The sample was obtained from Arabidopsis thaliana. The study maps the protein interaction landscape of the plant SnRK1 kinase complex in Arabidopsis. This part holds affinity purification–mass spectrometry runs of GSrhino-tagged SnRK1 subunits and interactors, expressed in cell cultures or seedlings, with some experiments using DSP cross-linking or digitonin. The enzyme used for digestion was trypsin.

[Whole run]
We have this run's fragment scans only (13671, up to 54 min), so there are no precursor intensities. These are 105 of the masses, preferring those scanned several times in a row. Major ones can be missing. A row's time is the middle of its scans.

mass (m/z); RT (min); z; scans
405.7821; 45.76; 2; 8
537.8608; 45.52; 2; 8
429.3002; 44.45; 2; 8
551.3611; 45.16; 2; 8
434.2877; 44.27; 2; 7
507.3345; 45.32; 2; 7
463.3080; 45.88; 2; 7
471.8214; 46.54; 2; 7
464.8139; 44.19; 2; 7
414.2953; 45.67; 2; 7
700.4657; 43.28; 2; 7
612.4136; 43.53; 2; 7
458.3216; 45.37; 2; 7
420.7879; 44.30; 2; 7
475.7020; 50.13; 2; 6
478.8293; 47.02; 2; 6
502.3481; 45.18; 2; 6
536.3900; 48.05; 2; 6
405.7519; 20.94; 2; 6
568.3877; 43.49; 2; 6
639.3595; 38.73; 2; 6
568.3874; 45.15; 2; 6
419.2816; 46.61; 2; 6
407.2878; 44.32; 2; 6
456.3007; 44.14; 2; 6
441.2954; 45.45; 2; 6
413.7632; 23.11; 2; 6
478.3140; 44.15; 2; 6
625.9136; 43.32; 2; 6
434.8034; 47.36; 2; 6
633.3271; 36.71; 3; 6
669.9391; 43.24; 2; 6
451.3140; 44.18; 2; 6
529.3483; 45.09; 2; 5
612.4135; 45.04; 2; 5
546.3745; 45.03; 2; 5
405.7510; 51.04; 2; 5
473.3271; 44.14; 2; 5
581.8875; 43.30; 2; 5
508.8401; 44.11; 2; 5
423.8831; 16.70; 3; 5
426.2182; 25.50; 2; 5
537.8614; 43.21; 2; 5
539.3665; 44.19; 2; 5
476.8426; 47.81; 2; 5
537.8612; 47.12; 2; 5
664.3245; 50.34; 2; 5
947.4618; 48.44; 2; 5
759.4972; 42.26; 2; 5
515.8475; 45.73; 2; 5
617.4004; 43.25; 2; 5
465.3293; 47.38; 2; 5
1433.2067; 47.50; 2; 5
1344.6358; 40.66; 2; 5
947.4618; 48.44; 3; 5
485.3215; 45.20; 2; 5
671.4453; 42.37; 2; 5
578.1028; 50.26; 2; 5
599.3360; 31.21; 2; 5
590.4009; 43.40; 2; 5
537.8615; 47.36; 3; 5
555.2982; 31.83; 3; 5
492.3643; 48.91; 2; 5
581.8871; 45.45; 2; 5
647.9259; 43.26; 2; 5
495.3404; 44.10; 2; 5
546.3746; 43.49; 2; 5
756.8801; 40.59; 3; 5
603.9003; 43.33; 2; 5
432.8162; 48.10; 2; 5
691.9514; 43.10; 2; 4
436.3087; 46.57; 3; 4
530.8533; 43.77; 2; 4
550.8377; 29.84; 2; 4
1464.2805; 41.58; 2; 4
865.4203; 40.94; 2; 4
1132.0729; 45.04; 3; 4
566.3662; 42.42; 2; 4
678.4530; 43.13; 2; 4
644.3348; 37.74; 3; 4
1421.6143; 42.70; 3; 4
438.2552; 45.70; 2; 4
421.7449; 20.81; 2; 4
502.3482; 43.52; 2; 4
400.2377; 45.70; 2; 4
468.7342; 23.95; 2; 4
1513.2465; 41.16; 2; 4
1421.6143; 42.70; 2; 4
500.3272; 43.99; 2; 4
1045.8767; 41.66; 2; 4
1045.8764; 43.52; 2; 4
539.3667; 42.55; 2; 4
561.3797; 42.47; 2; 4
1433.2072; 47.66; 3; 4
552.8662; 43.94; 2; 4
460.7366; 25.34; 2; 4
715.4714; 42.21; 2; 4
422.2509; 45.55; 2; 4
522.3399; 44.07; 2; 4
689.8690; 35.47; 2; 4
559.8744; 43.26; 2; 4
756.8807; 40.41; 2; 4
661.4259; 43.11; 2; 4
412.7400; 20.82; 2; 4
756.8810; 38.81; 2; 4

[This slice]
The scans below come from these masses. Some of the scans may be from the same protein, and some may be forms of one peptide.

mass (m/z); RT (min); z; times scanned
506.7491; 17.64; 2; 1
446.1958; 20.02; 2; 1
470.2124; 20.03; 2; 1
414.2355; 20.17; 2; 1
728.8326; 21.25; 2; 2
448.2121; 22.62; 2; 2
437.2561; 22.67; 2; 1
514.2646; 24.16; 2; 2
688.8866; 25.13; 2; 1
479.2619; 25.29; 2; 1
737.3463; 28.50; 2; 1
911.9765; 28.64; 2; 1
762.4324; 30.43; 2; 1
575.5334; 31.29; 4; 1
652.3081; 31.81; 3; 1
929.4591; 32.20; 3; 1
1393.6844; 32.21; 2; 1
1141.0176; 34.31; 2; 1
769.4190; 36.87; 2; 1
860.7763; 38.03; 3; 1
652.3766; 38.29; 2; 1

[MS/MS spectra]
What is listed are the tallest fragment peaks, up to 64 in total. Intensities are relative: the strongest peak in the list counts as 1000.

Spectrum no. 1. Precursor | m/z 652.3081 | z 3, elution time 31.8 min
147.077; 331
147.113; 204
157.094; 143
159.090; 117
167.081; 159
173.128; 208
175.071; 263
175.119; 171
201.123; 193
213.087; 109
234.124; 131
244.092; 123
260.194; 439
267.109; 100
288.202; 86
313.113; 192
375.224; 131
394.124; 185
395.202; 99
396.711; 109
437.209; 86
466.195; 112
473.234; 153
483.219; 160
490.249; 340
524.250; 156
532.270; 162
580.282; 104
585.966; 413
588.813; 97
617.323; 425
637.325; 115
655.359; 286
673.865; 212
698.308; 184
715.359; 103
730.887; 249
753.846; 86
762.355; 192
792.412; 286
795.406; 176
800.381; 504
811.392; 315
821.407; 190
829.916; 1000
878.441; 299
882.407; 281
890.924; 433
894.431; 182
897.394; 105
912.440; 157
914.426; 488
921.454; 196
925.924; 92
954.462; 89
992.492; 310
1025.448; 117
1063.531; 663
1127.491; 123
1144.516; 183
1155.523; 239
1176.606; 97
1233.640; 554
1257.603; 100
Identified fragments: 147.113 (y1), 260.194 (y2), 375.224 (y3), 490.249 (y4), 800.381 (y6), 914.426 (y7), 1144.516 (y9), 1257.603 (y10), 762.355 (y12++), 890.924 (y15++), 175.071 (b2), 698.308 (b7), 811.392 (b8), 912.440 (b9), 1155.523 (b11), 897.394 (y7-NH3), 1025.448 (y8-H2O), 1127.491 (y9-NH3), 753.846 (y12-NH3++), 882.407 (y15-NH3++), 925.924 (y16-NH3++), 244.092 (b3-H2O), 894.431 (b9-H2O), 147.077 (a2), 394.124 (internal YDD), 395.202 (internal SGLH)
Ranked matches:
  SSSGLHELTENFYDDIK | very high
Source protein: hypothetical protein (AT9943_LOCUS623, A0A7G2DRZ1)

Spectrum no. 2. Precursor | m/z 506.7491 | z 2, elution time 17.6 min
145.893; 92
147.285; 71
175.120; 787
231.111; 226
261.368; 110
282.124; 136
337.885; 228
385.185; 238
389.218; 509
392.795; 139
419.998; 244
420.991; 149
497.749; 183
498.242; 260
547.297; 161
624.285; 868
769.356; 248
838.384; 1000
Identified fragments: 175.120 (y1), 389.218 (y3), 769.356 (y6), 385.185 (y6++), 624.285 (b5), 838.384 (b7), 497.749 (prec-H2O++), 498.242 (prec-NH3++)
Ranked matches:
  SRHQDVDR | low
Source protein: E3 ubiquitin ligase PQT3-like (At5g47430, B9DFV2), if the peptide is right

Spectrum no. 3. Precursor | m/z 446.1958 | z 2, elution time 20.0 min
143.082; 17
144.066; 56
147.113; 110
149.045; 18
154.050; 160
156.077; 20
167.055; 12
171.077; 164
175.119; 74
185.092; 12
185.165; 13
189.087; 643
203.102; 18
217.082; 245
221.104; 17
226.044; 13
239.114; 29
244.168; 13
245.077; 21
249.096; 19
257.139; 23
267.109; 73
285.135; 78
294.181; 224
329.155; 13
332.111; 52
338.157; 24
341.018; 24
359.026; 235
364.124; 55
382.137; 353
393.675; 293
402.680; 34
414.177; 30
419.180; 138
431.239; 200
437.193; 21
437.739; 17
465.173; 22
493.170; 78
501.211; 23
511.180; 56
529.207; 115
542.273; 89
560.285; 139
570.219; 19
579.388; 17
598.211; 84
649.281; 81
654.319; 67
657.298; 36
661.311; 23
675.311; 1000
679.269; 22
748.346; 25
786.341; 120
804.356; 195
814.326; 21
Identified fragments: 147.113 (y1), 294.181 (y2), 431.239 (y3), 560.285 (y4), 675.311 (y5), 338.157 (y5++), 804.356 (y6), 402.680 (y6++), 217.082 (b2), 332.111 (b3), 598.211 (b5), 542.273 (y4-H2O), 657.298 (y5-H2O), 329.155 (y5-H2O++), 786.341 (y6-H2O), 393.675 (y6-H2O++), 189.087 (a2), 570.219 (a5), 437.193 (prec-H2O++), 239.114 (internal EH-CO), 245.077 (internal ED), 249.096 (internal EH-H2O), 257.139 (internal HF-CO), 267.109 (internal EH), 285.135 (internal HF), 364.124 (internal DEH-H2O), 382.137 (internal DEH), 414.177 (internal EHF), 511.180 (internal EDEH), 529.207 (internal DEHF)
Ranked matches:
  SEDEHFK | very high
Source protein: Twinkle homolog protein, chloroplastic/mitochondrial (At1g30680, B5X582) (or a close relative)

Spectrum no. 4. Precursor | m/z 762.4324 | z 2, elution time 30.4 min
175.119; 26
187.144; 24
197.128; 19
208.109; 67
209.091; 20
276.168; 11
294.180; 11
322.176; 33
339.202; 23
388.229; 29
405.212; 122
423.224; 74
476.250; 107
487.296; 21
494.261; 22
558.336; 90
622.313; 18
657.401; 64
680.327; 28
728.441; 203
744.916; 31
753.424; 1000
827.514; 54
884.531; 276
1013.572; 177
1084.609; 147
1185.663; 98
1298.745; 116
Identified fragments: 175.119 (y1), 388.229 (y3), 487.296 (y4), 558.336 (y5), 657.401 (y6), 728.441 (y7), 827.514 (y8), 884.531 (y9), 1013.572 (y10), 1084.609 (y11), 1185.663 (y12), 1298.745 (y13), 339.202 (b3), 208.109 (b2-H2O), 209.091 (b2-NH3), 322.176 (b3-NH3), 423.224 (b4-NH3), 494.261 (b5-NH3), 622.313 (b6-H2O), 680.327 (b7-NH3), 753.424 (prec-H2O++)
Ranked matches:
  QPLTAEGVAVAVNVR | very high
Source protein: Ubiquitin domain-containing protein DSK2a (DSK2A, Q9SII9)

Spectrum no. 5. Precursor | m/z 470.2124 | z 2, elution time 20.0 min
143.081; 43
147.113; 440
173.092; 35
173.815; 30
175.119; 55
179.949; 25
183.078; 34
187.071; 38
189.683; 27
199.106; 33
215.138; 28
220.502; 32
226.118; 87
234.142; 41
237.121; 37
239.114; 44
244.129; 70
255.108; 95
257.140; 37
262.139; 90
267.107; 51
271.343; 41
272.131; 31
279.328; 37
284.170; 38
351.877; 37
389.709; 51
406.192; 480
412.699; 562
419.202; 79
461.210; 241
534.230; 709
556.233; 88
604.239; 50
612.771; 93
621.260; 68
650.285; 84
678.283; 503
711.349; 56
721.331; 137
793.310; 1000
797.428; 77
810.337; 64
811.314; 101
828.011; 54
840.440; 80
Identified fragments: 147.113 (y1), 262.139 (y2), 406.192 (y4), 412.699 (y7++), 419.202 (b3), 534.230 (b4), 621.260 (b5), 678.283 (b6), 793.310 (b7), 244.129 (y2-H2O), 255.108 (b2-NH3), 604.239 (b5-NH3), 650.285 (a6), 461.210 (prec-H2O++)
Ranked matches:
  DRFDSGDK | very high
Source protein: Glycine-rich RNA-binding protein RZ1B (RZ1B, O22703)

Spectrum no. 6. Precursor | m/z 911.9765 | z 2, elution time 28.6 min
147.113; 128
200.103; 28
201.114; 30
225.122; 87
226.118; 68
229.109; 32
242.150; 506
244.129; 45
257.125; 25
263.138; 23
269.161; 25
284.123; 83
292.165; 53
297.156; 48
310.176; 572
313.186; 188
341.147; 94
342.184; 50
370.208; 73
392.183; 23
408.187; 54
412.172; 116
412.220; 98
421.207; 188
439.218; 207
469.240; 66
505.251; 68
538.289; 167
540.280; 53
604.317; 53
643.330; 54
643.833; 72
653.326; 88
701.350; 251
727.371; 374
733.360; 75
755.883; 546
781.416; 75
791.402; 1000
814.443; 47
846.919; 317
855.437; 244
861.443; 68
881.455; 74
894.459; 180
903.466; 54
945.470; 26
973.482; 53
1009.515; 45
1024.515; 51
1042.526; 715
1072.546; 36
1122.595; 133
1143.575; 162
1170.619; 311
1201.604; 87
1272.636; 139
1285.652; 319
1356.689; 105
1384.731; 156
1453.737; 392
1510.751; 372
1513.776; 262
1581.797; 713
Identified fragments: 147.113 (y1), 310.176 (y2), 439.218 (y3), 701.350 (y5), 814.443 (y6), 945.470 (y7), 1042.526 (y8), 1170.619 (y9), 1356.689 (y11), 1453.737 (y12), 727.371 (y12++), 1510.751 (y13), 755.883 (y13++), 1581.797 (y14), 791.402 (y14++), 855.437 (y15++), 242.150 (b2), 313.186 (b3), 370.208 (b4), 538.289 (b6), 653.326 (b7), 781.416 (b8), 1009.515 (b10), 505.251 (b10++), 1122.595 (b11), 1285.652 (b12), 643.330 (b12++), 1384.731 (b13), 1513.776 (b14), 292.165 (y2-H2O), 421.207 (y3-H2O), 1024.515 (y8-H2O), 846.919 (y15-NH3++), 225.122 (b2-NH3), 861.443 (b9-NH3), 903.466 (prec-NH3++), 200.103 (internal QA), 226.118 (internal AGP), 244.129 (internal DK), 257.125 (internal QAG), 263.138 (internal YV), 284.123 (internal PAD), 297.156 (internal AGPA), 341.147 (internal GPAD), 342.184 (internal PMI), 392.183 (internal YVE), 412.220 (internal PADK), 604.317 (internal PMIYV), 733.360 (internal PMIYVE), 643.833 (b12++ M+1)
Ranked matches:
  IQAGPADKPMIYVEYK | very high
Source protein: Heat shock 70 kDa protein 1 (HSP70-1, P22953)

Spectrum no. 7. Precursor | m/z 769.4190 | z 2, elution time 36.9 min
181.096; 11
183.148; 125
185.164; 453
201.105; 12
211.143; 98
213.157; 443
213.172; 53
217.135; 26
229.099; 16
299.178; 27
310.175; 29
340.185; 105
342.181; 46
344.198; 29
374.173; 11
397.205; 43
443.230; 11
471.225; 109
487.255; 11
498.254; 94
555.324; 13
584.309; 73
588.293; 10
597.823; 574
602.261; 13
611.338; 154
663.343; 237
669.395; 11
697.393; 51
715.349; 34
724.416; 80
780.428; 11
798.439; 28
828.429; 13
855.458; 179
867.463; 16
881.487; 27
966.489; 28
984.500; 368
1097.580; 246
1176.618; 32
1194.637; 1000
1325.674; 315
Identified fragments: 310.175 (y2), 397.205 (y3), 498.254 (y4), 611.338 (y5), 724.416 (y6), 855.458 (y7), 984.500 (y8), 1097.580 (y9), 1194.637 (y10), 597.823 (y10++), 1325.674 (y11), 663.343 (y11++), 213.157 (b2), 344.198 (b3), 966.489 (y8-H2O), 1176.618 (y10-H2O), 185.164 (a2), 183.148 (internal PL-CO), 201.105 (internal MP-CO), 211.143 (internal PL), 229.099 (internal MP), 340.185 (internal PLE), 342.181 (internal IMP), 374.173 (internal LEM), 471.225 (internal MPLE), 487.255 (internal LEMI), 584.309 (internal PLEMI), 697.393 (internal PLEMIL)
Ranked matches:
  VIMPLEMILTSYK | very high
Source protein: H/ACA ribonucleoprotein complex subunit 4 (CBF5, Q9LD90)

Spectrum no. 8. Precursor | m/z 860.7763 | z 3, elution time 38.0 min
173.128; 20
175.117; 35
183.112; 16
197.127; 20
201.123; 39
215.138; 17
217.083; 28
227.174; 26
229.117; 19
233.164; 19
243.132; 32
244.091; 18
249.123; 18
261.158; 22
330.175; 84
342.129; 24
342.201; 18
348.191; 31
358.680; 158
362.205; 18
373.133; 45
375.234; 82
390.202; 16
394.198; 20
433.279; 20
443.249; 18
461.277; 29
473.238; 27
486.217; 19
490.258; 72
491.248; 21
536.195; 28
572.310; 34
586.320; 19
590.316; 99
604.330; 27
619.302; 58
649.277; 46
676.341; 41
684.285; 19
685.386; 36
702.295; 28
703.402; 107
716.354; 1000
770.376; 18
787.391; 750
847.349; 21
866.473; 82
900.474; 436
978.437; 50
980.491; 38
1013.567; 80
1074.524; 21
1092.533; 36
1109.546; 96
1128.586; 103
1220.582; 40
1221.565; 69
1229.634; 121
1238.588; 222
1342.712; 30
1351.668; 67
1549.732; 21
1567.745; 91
Identified fragments: 175.117 (y1), 375.234 (y3), 490.258 (y4), 619.302 (y5), 716.354 (y6), 358.680 (y6++), 787.391 (y7), 394.198 (y7++), 900.474 (y8), 1013.567 (y9), 1128.586 (y10), 1229.634 (y11), 1342.712 (y12), 201.123 (b2), 348.191 (b3), 461.277 (b4), 590.316 (b5), 703.402 (b6), 866.473 (b7), 1109.546 (b9), 1238.588 (b10), 1351.668 (b11), 1567.745 (b13), 473.238 (y4-NH3), 183.112 (b2-H2O), 330.175 (b3-H2O), 572.310 (b5-H2O), 685.386 (b6-H2O), 1092.533 (b9-NH3), 1220.582 (b10-H2O), 1221.565 (b10-NH3), 1549.732 (b13-H2O), 173.128 (a2), 433.279 (a4), 197.127 (internal IT-H2O), 215.138 (internal IT), 217.083 (internal TD), 227.174 (internal LL), 229.117 (internal DL), 233.164 (internal FL-CO), 243.132 (internal LE), 244.091 (internal NE), 249.123 (internal TF), 261.158 (internal FL), 342.129 (internal PED), 342.201 (internal DLL), 362.205 (internal TFL), 373.133 (internal NEE), 390.202 (internal FLE), 443.249 (internal ITDL), 486.217 (internal NEEI), 491.248 (internal TFLE), 536.195 (internal YNEE)
Ranked matches:
  VTFLELYNEEITDLLAPEDLSR | very high
Source protein: Kinesin-like protein KIN-5C (KIN5C, P82266)

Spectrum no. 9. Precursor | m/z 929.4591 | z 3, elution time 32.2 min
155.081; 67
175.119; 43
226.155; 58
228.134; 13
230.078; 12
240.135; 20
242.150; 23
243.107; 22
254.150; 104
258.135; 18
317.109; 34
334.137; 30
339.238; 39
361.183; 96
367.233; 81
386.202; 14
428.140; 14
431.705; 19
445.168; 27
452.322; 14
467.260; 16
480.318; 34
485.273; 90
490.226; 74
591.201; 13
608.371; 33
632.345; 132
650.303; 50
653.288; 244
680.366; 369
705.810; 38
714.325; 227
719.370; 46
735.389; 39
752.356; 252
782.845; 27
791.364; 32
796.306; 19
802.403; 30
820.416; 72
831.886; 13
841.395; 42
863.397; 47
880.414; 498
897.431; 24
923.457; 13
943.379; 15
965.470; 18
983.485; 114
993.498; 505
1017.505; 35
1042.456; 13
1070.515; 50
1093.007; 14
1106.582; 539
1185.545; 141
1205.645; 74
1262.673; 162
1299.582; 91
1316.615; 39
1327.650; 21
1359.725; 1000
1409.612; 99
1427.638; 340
Identified fragments: 175.119 (y1), 361.183 (y3), 490.226 (y4), 653.288 (y5), 752.356 (y6), 880.414 (y7), 993.498 (y8), 1106.582 (y9), 1205.645 (y10), 1262.673 (y11), 1359.725 (y12), 680.366 (y12++), 386.202 (b3), 485.273 (b4), 632.345 (b5), 719.370 (b6), 820.416 (b7), 983.485 (b8), 1070.515 (b9), 1185.545 (b10), 1299.582 (b11), 650.303 (b11++), 1427.638 (b12), 714.325 (b12++), 791.364 (b14++), 897.431 (b16++), 863.397 (y7-NH3), 431.705 (y7-H2O++), 735.389 (y13-H2O++), 240.135 (b2-H2O), 467.260 (b4-H2O), 802.403 (b7-H2O), 965.470 (b8-H2O), 1409.612 (b12-H2O), 705.810 (b12-NH3++), 782.845 (b14-NH3++), 831.886 (b15-H2O++), 923.457 (prec-H2O+++), 155.081 (internal PG), 228.134 (internal QV), 230.078 (internal DN), 242.150 (internal IQ), 243.107 (internal NQ), 254.150 (internal PGV), 317.109 (internal SDN), 367.233 (internal PGVL), 445.168 (internal SDNQ), 480.318 (internal PGVLI)
Ranked matches:
  KEQVFSTYSDNQPGVLIQVYEGER | very high
Source protein: Heat shock 70 kDa protein 1 (HSP70-1, P22953) (or a close relative)

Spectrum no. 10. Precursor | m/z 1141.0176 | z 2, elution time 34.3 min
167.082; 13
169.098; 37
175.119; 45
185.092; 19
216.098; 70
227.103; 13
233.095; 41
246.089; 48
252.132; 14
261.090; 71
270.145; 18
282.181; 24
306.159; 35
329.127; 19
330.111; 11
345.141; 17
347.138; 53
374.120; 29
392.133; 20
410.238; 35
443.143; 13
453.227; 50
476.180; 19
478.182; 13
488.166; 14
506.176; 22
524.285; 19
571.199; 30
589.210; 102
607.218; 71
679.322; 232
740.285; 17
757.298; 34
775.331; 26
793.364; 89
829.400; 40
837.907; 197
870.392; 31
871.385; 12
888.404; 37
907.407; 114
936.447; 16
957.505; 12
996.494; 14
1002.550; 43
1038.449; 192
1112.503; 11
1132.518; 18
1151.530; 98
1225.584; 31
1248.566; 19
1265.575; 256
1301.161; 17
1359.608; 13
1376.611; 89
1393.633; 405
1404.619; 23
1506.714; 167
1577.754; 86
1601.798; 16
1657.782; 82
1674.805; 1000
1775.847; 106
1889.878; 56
Identified fragments: 175.119 (y1), 306.159 (y2), 453.227 (y3), 679.322 (y5), 793.364 (y6), 907.407 (y7), 1038.449 (y8), 1151.530 (y9), 1265.575 (y10), 1393.633 (y11), 1506.714 (y12), 1577.754 (y13), 1674.805 (y14), 837.907 (y14++), 1775.847 (y15), 261.090 (b2), 392.133 (b3), 506.176 (b4), 607.218 (b5), 1376.611 (y11-NH3), 1657.782 (y14-NH3), 829.400 (y14-NH3++), 936.447 (y16-H2O++), 374.120 (b3-H2O), 488.166 (b4-H2O), 589.210 (b5-H2O), 757.298 (b7-H2O), 870.392 (b8-H2O), 233.095 (a2), 169.098 (internal PA), 216.098 (internal NT), 227.103 (internal PE), 246.089 (internal MN), 252.132 (internal TPA-H2O), 270.145 (internal TPA), 282.181 (internal PAI), 329.127 (internal MNT-H2O), 347.138 (internal MNT), 410.238 (internal PAIQ), 524.285 (internal PAIQN)
Ranked matches:
  EMMNTPAIQNLMNNPEFMR | very high
Source protein: Ubiquitin domain-containing protein DSK2a (DSK2A, Q9SII9)

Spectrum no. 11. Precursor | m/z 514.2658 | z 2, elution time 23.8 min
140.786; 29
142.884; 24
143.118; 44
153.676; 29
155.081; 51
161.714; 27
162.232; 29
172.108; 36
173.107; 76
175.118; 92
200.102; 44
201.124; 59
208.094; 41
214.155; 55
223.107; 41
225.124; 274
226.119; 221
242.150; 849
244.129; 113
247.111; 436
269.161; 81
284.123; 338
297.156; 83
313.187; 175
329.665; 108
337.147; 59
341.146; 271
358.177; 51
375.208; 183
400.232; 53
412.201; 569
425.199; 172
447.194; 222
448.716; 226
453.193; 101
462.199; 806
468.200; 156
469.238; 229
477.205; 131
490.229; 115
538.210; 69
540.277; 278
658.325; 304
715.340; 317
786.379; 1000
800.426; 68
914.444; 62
Relative to scan 6, the neutral mass is about 795.42 Da lighter. The peaks in common include that scan's b2 and b3. Shifted by that mass, divided by the ion's charge: scan 6's y8 to 247.111 (y2 here), y9 to 375.208 (y3 here), y12 to 658.325 (y6 here), y12++ to 329.665 (y6++ here), y13 to 715.340 (y7 here).
Identified fragments: 247.111 (y2), 375.208 (y3), 490.229 (y4), 658.325 (y6), 329.665 (y6++), 715.340 (y7), 358.177 (y7++), 786.379 (y8), 914.444 (y9), 242.150 (b2), 313.187 (b3), 448.716 (y9-H2O++), 225.124 (b2-NH3), 214.155 (a2), 155.081 (internal GP), 172.108 (internal QA-CO), 200.102 (internal QA), 226.119 (internal AGP), 244.129 (internal DK), 284.123 (internal PAD), 297.156 (internal AGPA), 341.146 (internal GPAD)
Ranked matches:
  IQAGPADKPM | very high
Source protein: Heat shock 70 kDa protein 1 (HSP70-1, P22953)

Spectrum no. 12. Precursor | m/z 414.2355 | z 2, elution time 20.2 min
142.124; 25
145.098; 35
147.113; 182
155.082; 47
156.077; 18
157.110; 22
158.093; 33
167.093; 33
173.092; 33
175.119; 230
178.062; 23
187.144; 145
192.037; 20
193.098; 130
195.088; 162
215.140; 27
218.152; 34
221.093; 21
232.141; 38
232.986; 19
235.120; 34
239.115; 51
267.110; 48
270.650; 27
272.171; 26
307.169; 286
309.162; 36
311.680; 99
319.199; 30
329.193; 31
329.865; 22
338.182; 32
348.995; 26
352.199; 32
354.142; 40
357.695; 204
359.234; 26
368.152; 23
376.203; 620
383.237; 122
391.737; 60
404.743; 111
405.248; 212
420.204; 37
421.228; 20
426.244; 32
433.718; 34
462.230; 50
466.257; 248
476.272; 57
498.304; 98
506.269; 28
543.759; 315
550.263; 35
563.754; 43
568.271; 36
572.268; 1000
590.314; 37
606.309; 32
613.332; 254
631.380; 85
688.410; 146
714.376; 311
Identified fragments: 147.113 (y1), 476.272 (y4), 613.332 (y5), 307.169 (y5++), 714.376 (y6), 357.695 (y6++), 215.140 (b2), 352.199 (b3), 568.271 (b5), 550.263 (b5-H2O), 187.144 (a2), 354.142 (internal HES)
Ranked matches:
  ITHESLK | high
Source protein: Kinesin-like protein KIN-5C (KIN5C, P82266)

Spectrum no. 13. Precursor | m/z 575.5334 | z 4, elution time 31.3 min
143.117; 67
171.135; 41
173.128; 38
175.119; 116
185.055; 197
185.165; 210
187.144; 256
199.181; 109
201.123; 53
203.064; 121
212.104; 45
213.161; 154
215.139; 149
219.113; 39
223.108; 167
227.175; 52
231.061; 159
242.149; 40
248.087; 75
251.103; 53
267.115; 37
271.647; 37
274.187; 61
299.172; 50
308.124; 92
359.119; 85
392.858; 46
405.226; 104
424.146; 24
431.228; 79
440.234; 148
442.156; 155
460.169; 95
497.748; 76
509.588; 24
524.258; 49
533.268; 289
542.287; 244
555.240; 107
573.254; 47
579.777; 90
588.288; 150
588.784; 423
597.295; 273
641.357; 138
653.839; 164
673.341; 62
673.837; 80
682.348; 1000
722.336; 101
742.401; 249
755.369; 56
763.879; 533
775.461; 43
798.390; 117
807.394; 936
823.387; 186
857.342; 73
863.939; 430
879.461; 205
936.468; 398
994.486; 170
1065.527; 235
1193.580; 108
Identified fragments: 175.119 (y1), 274.187 (y2), 405.226 (y3), 542.287 (y4), 271.647 (y4++), 641.357 (y5), 742.401 (y6), 879.461 (y7), 440.234 (y7++), 994.486 (y8), 497.748 (y8++), 1065.527 (y9), 533.268 (y9++), 1193.580 (y10), 597.295 (y10++), 653.839 (y11++), 682.348 (y12++), 763.879 (y13++), 509.588 (y13+++), 807.394 (y14++), 863.939 (y15++), 231.061 (b2), 359.119 (b3), 460.169 (b4), 573.254 (b5), 431.228 (y7-H2O++), 524.258 (y9-H2O++), 588.288 (y10-H2O++), 588.784 (y10-NH3++), 673.341 (y12-H2O++), 673.837 (y12-NH3++), 798.390 (y14-H2O++), 442.156 (b4-H2O), 555.240 (b5-H2O), 203.064 (a2), 173.128 (internal LS-CO), 187.144 (internal TL-CO), 199.181 (internal LL-CO), 201.123 (internal LS), 215.139 (internal TL), 223.108 (internal SY-CO), 227.175 (internal LL), 242.149 (internal LQ), 251.103 (internal SY), 299.172 (internal GLQ), 308.124 (internal SYG)
Ranked matches:
  DDQTLLSYGLQADHTVHMVR | very high
Source protein: Ubiquitin domain-containing protein DSK2a (DSK2A, Q9SII9)

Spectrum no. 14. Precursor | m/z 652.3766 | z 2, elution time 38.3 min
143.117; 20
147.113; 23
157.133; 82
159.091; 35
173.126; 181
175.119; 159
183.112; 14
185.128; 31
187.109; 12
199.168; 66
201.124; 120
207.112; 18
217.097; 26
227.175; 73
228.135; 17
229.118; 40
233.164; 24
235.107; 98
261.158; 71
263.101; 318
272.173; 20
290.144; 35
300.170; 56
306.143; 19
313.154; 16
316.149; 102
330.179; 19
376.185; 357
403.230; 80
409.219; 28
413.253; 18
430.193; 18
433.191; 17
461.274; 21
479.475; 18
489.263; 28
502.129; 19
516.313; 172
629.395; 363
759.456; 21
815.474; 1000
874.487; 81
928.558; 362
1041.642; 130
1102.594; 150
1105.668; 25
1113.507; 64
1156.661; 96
Identified fragments: 175.119 (y1), 290.144 (y2), 403.230 (y3), 516.313 (y4), 629.395 (y5), 815.474 (y6), 928.558 (y7), 1041.642 (y8), 1156.661 (y9), 263.101 (b2), 376.185 (b3), 235.107 (a2), 227.175 (internal LL), 229.118 (internal DL), 272.173 (internal LW-CO), 300.170 (internal LW), 413.253 (internal LLW), 159.091 (immonium W)
Ranked matches:
  FDLLWLILDR | very high
Source protein: DNA replication licensing factor MCM7 (MCM7, P43299)
Probable co-eluting peptide: SLDLDSIIAEVK, 2+, precursor 651.86. Ions: 147.113 (y1), 201.124 (b2), 316.149 (b3), 759.456 (y7), 874.487 (y8), 1102.594 (y10)

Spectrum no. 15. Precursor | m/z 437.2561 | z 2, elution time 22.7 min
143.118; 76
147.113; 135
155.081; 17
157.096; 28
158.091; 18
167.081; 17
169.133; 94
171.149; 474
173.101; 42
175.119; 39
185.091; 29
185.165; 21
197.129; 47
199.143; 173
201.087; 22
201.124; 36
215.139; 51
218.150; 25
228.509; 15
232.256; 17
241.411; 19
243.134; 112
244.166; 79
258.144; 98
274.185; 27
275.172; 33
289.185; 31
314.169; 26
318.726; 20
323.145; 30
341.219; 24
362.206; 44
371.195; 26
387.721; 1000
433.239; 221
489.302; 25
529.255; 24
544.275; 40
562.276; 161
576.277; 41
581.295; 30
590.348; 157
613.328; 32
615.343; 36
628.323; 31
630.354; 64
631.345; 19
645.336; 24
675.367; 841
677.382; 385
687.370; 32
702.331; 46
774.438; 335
Identified fragments: 147.113 (y1), 275.172 (y2), 362.206 (y3), 433.239 (y4), 562.276 (y5), 675.367 (y6), 774.438 (y7), 387.721 (y7++), 199.143 (b2), 258.144 (y2-NH3), 544.275 (y5-H2O), 171.149 (a2), 201.087 (internal EA), 215.139 (internal LE-CO), 243.134 (internal LE), 314.169 (internal LEA)
Ranked matches:
  VVLEASQK | very high
Source protein: Vacuolar protein sorting-associated protein 51 homolog (VPS51, Q0WQ75)

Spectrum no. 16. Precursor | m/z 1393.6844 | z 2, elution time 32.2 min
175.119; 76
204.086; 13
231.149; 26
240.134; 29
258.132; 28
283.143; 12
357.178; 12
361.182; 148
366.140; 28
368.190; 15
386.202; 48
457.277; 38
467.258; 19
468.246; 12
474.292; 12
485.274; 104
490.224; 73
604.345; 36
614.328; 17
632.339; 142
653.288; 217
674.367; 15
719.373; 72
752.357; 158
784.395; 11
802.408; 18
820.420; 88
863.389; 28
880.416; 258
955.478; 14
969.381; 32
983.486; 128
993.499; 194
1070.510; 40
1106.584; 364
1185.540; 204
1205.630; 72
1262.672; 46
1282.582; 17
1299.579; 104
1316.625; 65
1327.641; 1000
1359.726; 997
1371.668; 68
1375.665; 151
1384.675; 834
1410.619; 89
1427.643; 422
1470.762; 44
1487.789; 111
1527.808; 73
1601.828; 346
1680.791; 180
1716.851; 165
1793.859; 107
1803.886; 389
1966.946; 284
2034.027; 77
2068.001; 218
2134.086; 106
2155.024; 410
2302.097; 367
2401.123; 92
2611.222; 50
Same neutral mass as scan 9, in a different charge state and at about the same time. The peaks in common include that scan's y4, y5, y6, y7, y8, y9, y11 and y12.
Identified fragments: 175.119 (y1), 361.182 (y3), 490.224 (y4), 653.288 (y5), 752.357 (y6), 880.416 (y7), 993.499 (y8), 1106.584 (y9), 1262.672 (y11), 1359.726 (y12), 1487.789 (y13), 1601.828 (y14), 1716.851 (y15), 1803.886 (y16), 1966.946 (y17), 2068.001 (y18), 2155.024 (y19), 2302.097 (y20), 386.202 (b3), 485.274 (b4), 632.339 (b5), 719.373 (b6), 820.420 (b7), 983.486 (b8), 1070.510 (b9), 1185.540 (b10), 1299.579 (b11), 1427.643 (b12), 1680.791 (b15), 1793.859 (b16), 2134.086 (b19), 863.389 (y7-NH3), 1470.762 (y13-NH3), 240.134 (b2-H2O), 368.190 (b3-H2O), 467.258 (b4-H2O), 468.246 (b4-NH3), 614.328 (b5-H2O), 802.408 (b7-H2O), 1410.619 (b12-NH3), 457.277 (a4), 604.345 (a5), 1384.675 (prec-H2O++), 357.178 (internal EQV)
Ranked matches:
  KEQVFSTYSDNQPGVLIQVYEGER | very high
Source protein: Heat shock 70 kDa protein 1 (HSP70-1, P22953) (or a close relative)

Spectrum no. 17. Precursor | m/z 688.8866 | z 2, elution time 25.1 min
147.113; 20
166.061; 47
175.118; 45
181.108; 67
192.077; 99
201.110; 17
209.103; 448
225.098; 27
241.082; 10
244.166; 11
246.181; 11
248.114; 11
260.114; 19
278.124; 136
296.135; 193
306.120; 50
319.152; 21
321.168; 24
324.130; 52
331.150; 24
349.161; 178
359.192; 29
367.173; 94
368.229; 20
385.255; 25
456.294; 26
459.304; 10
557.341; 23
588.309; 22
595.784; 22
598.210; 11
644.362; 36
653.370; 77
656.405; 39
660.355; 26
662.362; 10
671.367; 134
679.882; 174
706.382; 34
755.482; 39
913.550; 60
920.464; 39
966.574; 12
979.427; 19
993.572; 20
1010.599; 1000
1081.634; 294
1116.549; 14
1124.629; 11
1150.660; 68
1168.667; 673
Identified fragments: 175.118 (y1), 385.255 (y3), 456.294 (y4), 557.341 (y5), 656.405 (y6), 755.482 (y7), 913.550 (y9), 1010.599 (y10), 1081.634 (y11), 1168.667 (y12), 653.370 (y13++), 209.103 (b2), 296.135 (b3), 367.173 (b4), 368.229 (y3-NH3), 993.572 (y10-NH3), 1150.660 (y12-H2O), 644.362 (y13-H2O++), 278.124 (b3-H2O), 349.161 (b4-H2O), 181.108 (a2), 679.882 (prec-H2O++), 225.098 (internal HS)
Ranked matches:
  AHSAPGTVVTAPLR | very high
Source protein: DDB1- and CUL4-associated factor 13 (AT9943_LOCUS16950, A0A7G2F4C7)

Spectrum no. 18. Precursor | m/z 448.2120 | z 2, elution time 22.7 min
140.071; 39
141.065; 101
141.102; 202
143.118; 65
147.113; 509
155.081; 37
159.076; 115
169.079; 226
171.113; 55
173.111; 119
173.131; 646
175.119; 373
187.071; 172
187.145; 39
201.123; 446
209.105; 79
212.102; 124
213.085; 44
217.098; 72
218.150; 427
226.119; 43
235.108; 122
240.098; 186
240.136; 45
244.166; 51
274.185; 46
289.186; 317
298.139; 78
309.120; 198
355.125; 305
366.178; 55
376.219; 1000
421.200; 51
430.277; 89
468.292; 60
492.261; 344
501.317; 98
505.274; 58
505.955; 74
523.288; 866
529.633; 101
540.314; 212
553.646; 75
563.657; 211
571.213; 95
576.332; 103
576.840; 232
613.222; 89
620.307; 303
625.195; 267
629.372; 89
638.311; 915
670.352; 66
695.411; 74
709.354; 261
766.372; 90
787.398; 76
Identified fragments: 147.113 (y1), 218.150 (y2), 289.186 (y3), 376.219 (y4), 523.288 (y5), 638.311 (y6), 709.354 (y7), 766.372 (y8), 187.071 (b2), 201.123 (y2-NH3), 505.274 (y5-H2O), 620.307 (y6-H2O), 240.098 (b3-H2O), 355.125 (b4-H2O), 159.076 (a2), 217.098 (internal FS-H2O), 235.108 (internal FS)
Ranked matches:
  EGADFSAAK | very high
Source protein: Kinesin-like protein KIN-5C (KIN5C, P82266)

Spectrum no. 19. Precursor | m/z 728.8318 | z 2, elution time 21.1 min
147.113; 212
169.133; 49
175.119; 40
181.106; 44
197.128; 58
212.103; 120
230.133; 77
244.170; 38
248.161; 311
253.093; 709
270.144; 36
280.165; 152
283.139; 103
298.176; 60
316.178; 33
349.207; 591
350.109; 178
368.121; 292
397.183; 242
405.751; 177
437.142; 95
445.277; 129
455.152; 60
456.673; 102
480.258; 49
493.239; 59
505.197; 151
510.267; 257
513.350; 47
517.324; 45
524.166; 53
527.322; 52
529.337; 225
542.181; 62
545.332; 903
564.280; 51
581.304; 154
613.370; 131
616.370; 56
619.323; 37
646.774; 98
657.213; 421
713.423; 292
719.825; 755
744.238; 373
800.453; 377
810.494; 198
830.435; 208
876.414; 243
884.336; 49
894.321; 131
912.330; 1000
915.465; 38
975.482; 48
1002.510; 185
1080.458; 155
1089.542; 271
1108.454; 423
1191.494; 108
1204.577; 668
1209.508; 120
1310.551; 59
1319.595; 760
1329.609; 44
Identified fragments: 147.113 (y1), 248.161 (y2), 349.207 (y3), 545.332 (y5), 616.370 (y6), 713.423 (y7), 800.453 (y8), 1002.510 (y10), 1089.542 (y11), 1204.577 (y12), 1319.595 (y13), 253.093 (b2), 368.121 (b3), 455.152 (b4), 542.181 (b5), 657.213 (b6), 744.238 (b7), 912.330 (b9), 456.673 (b9++), 505.197 (b10++), 1108.454 (b11), 1209.508 (b12), 1310.551 (b13), 527.322 (y5-H2O), 493.239 (y10-NH3++), 350.109 (b3-H2O), 437.142 (b4-H2O), 894.321 (b9-H2O), 1191.494 (b12-H2O), 646.774 (b13-H2O++), 884.336 (a9), 1080.458 (a11), 719.825 (prec-H2O++), 169.133 (internal PV-CO), 197.128 (internal PV), 280.165 (internal PVT-H2O), 298.176 (internal PVT)
Ranked matches:
  HDDSSDSPAPVTTK | very high
Source protein: H/ACA ribonucleoprotein complex subunit 4 (CBF5, Q9LD90)

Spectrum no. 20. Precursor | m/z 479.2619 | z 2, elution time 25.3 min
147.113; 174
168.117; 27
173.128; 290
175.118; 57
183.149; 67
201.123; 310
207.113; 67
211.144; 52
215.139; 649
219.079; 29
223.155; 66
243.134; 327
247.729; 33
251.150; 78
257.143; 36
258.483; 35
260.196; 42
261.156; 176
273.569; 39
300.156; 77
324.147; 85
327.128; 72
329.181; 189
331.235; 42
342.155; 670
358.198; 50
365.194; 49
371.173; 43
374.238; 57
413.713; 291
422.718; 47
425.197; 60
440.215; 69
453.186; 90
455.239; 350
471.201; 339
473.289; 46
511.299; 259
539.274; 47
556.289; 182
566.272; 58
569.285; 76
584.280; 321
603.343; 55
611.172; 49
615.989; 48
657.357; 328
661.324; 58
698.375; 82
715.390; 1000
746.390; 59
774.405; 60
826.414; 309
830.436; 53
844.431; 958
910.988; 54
Identified fragments: 147.113 (y1), 261.156 (y2), 374.238 (y3), 511.299 (y4), 715.390 (y6), 358.198 (y6++), 844.431 (y7), 422.718 (y7++), 243.134 (b2), 300.156 (b3), 584.280 (b5), 826.414 (y7-H2O), 413.713 (y7-H2O++), 566.272 (b5-H2O), 215.139 (a2), 556.289 (a5), 223.155 (internal HI-CO), 251.150 (internal HI), 342.155 (internal GFH), 365.194 (internal HIN), 455.239 (internal GFHI), 471.201 (internal EGFH)
Ranked matches:
  IEGFHINK | very high
Source protein: Serine-threonine kinase receptor-associated protein (At1g52730, Q9SSS7)

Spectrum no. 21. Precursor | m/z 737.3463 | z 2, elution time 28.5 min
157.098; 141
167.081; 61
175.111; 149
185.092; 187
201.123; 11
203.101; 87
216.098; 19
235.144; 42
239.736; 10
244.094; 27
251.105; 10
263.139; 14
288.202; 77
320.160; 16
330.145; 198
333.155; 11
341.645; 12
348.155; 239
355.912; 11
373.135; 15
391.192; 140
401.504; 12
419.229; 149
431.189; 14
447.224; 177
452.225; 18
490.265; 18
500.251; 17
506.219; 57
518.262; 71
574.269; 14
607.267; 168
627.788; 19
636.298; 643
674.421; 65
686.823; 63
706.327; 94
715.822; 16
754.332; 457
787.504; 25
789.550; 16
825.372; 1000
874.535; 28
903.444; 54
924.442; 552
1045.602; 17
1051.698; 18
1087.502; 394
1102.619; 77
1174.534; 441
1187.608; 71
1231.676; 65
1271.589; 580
Identified fragments: 391.192 (y3), 506.219 (y4), 607.267 (y5), 754.332 (y6), 825.372 (y7), 924.442 (y8), 1087.502 (y9), 1174.534 (y10), 1271.589 (y11), 636.298 (y11++), 686.823 (y12++), 203.101 (b2), 627.788 (y11-NH3++), 185.092 (b2-H2O), 235.144 (internal YV-CO), 263.139 (internal YV), 320.160 (internal AFT), 330.145 (internal PSY-H2O), 348.155 (internal PSY), 419.229 (internal VAFT), 447.224 (internal PSYV), 518.262 (internal PSYVA)
Ranked matches:
  TTPSYVAFTDSER | very high
Source protein: Heat shock 70 kDa protein 1 (HSP70-1, P22953) (or a close relative)

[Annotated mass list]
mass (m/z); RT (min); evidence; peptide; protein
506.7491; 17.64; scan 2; SRHQDVDR (uncertain); At5g47430, if the peptide is right
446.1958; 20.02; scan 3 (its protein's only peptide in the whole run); SEDEHFK; At1g30680 (or a close relative) (rests on one peptide)
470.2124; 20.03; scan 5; DRFDSGDK; RZ1B
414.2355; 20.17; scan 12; ITHESLK; KIN5C
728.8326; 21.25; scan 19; HDDSSDSPAPVTTK; CBF5
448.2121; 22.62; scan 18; EGADFSAAK; KIN5C
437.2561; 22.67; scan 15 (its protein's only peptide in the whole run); VVLEASQK; VPS51 (rests on one peptide)
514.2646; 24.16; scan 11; IQAGPADKPM; HSP70-1
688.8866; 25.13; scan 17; AHSAPGTVVTAPLR; DDB1- and CUL4-associated factor 13 (A0A7G2F4C7)
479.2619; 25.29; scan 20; IEGFHINK; Serine-threonine kinase receptor-associated protein (Q9SSS7)
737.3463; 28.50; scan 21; TTPSYVAFTDSER; HSP70-1 (or a close relative)
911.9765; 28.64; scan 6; IQAGPADKPMIYVEYK; HSP70-1
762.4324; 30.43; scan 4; QPLTAEGVAVAVNVR; DSK2A
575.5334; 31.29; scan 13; DDQTLLSYGLQADHTVHMVR; DSK2A
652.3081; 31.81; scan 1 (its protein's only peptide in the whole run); SSSGLHELTENFYDDIK; hypothetical protein (A0A7G2DRZ1) (rests on one peptide)
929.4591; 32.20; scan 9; KEQVFSTYSDNQPGVLIQVYEGER; HSP70-1 (or a close relative)
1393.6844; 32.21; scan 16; KEQVFSTYSDNQPGVLIQVYEGER; HSP70-1 (or a close relative)
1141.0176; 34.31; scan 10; EMMNTPAIQNLMNNPEFMR; DSK2A
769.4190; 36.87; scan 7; VIMPLEMILTSYK; CBF5
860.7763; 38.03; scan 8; VTFLELYNEEITDLLAPEDLSR; KIN5C
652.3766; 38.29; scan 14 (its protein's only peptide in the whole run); FDLLWLILDR; MCM7 (rests on one peptide)

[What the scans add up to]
- Scans 4, 10 and 13: 3 peptides of Ubiquitin domain-containing protein DSK2a (DSK2A, Q9SII9). These scans cover residues 9-23, 69-88 and 168-186 of its 538 residues.
- Scans 6, 9, 11, 16 and 21: 4 peptides of Heat shock 70 kDa protein 1 (HSP70-1, P22953). These scans cover residues 40-52, 97-112 and 430-453 of its 651 residues. 2 of the peptides could also come from a close relative.
- Scans 7 and 19: 2 peptides of H/ACA ribonucleoprotein complex subunit 4 (CBF5, Q9LD90). These scans cover residues 276-288 and 444-457 of its 565 residues.
- Scans 8, 12 and 18: 3 peptides of Kinesin-like protein KIN-5C (KIN5C, P82266). These scans cover residues 152-173, 804-812 and 836-842 of its 1009 residues.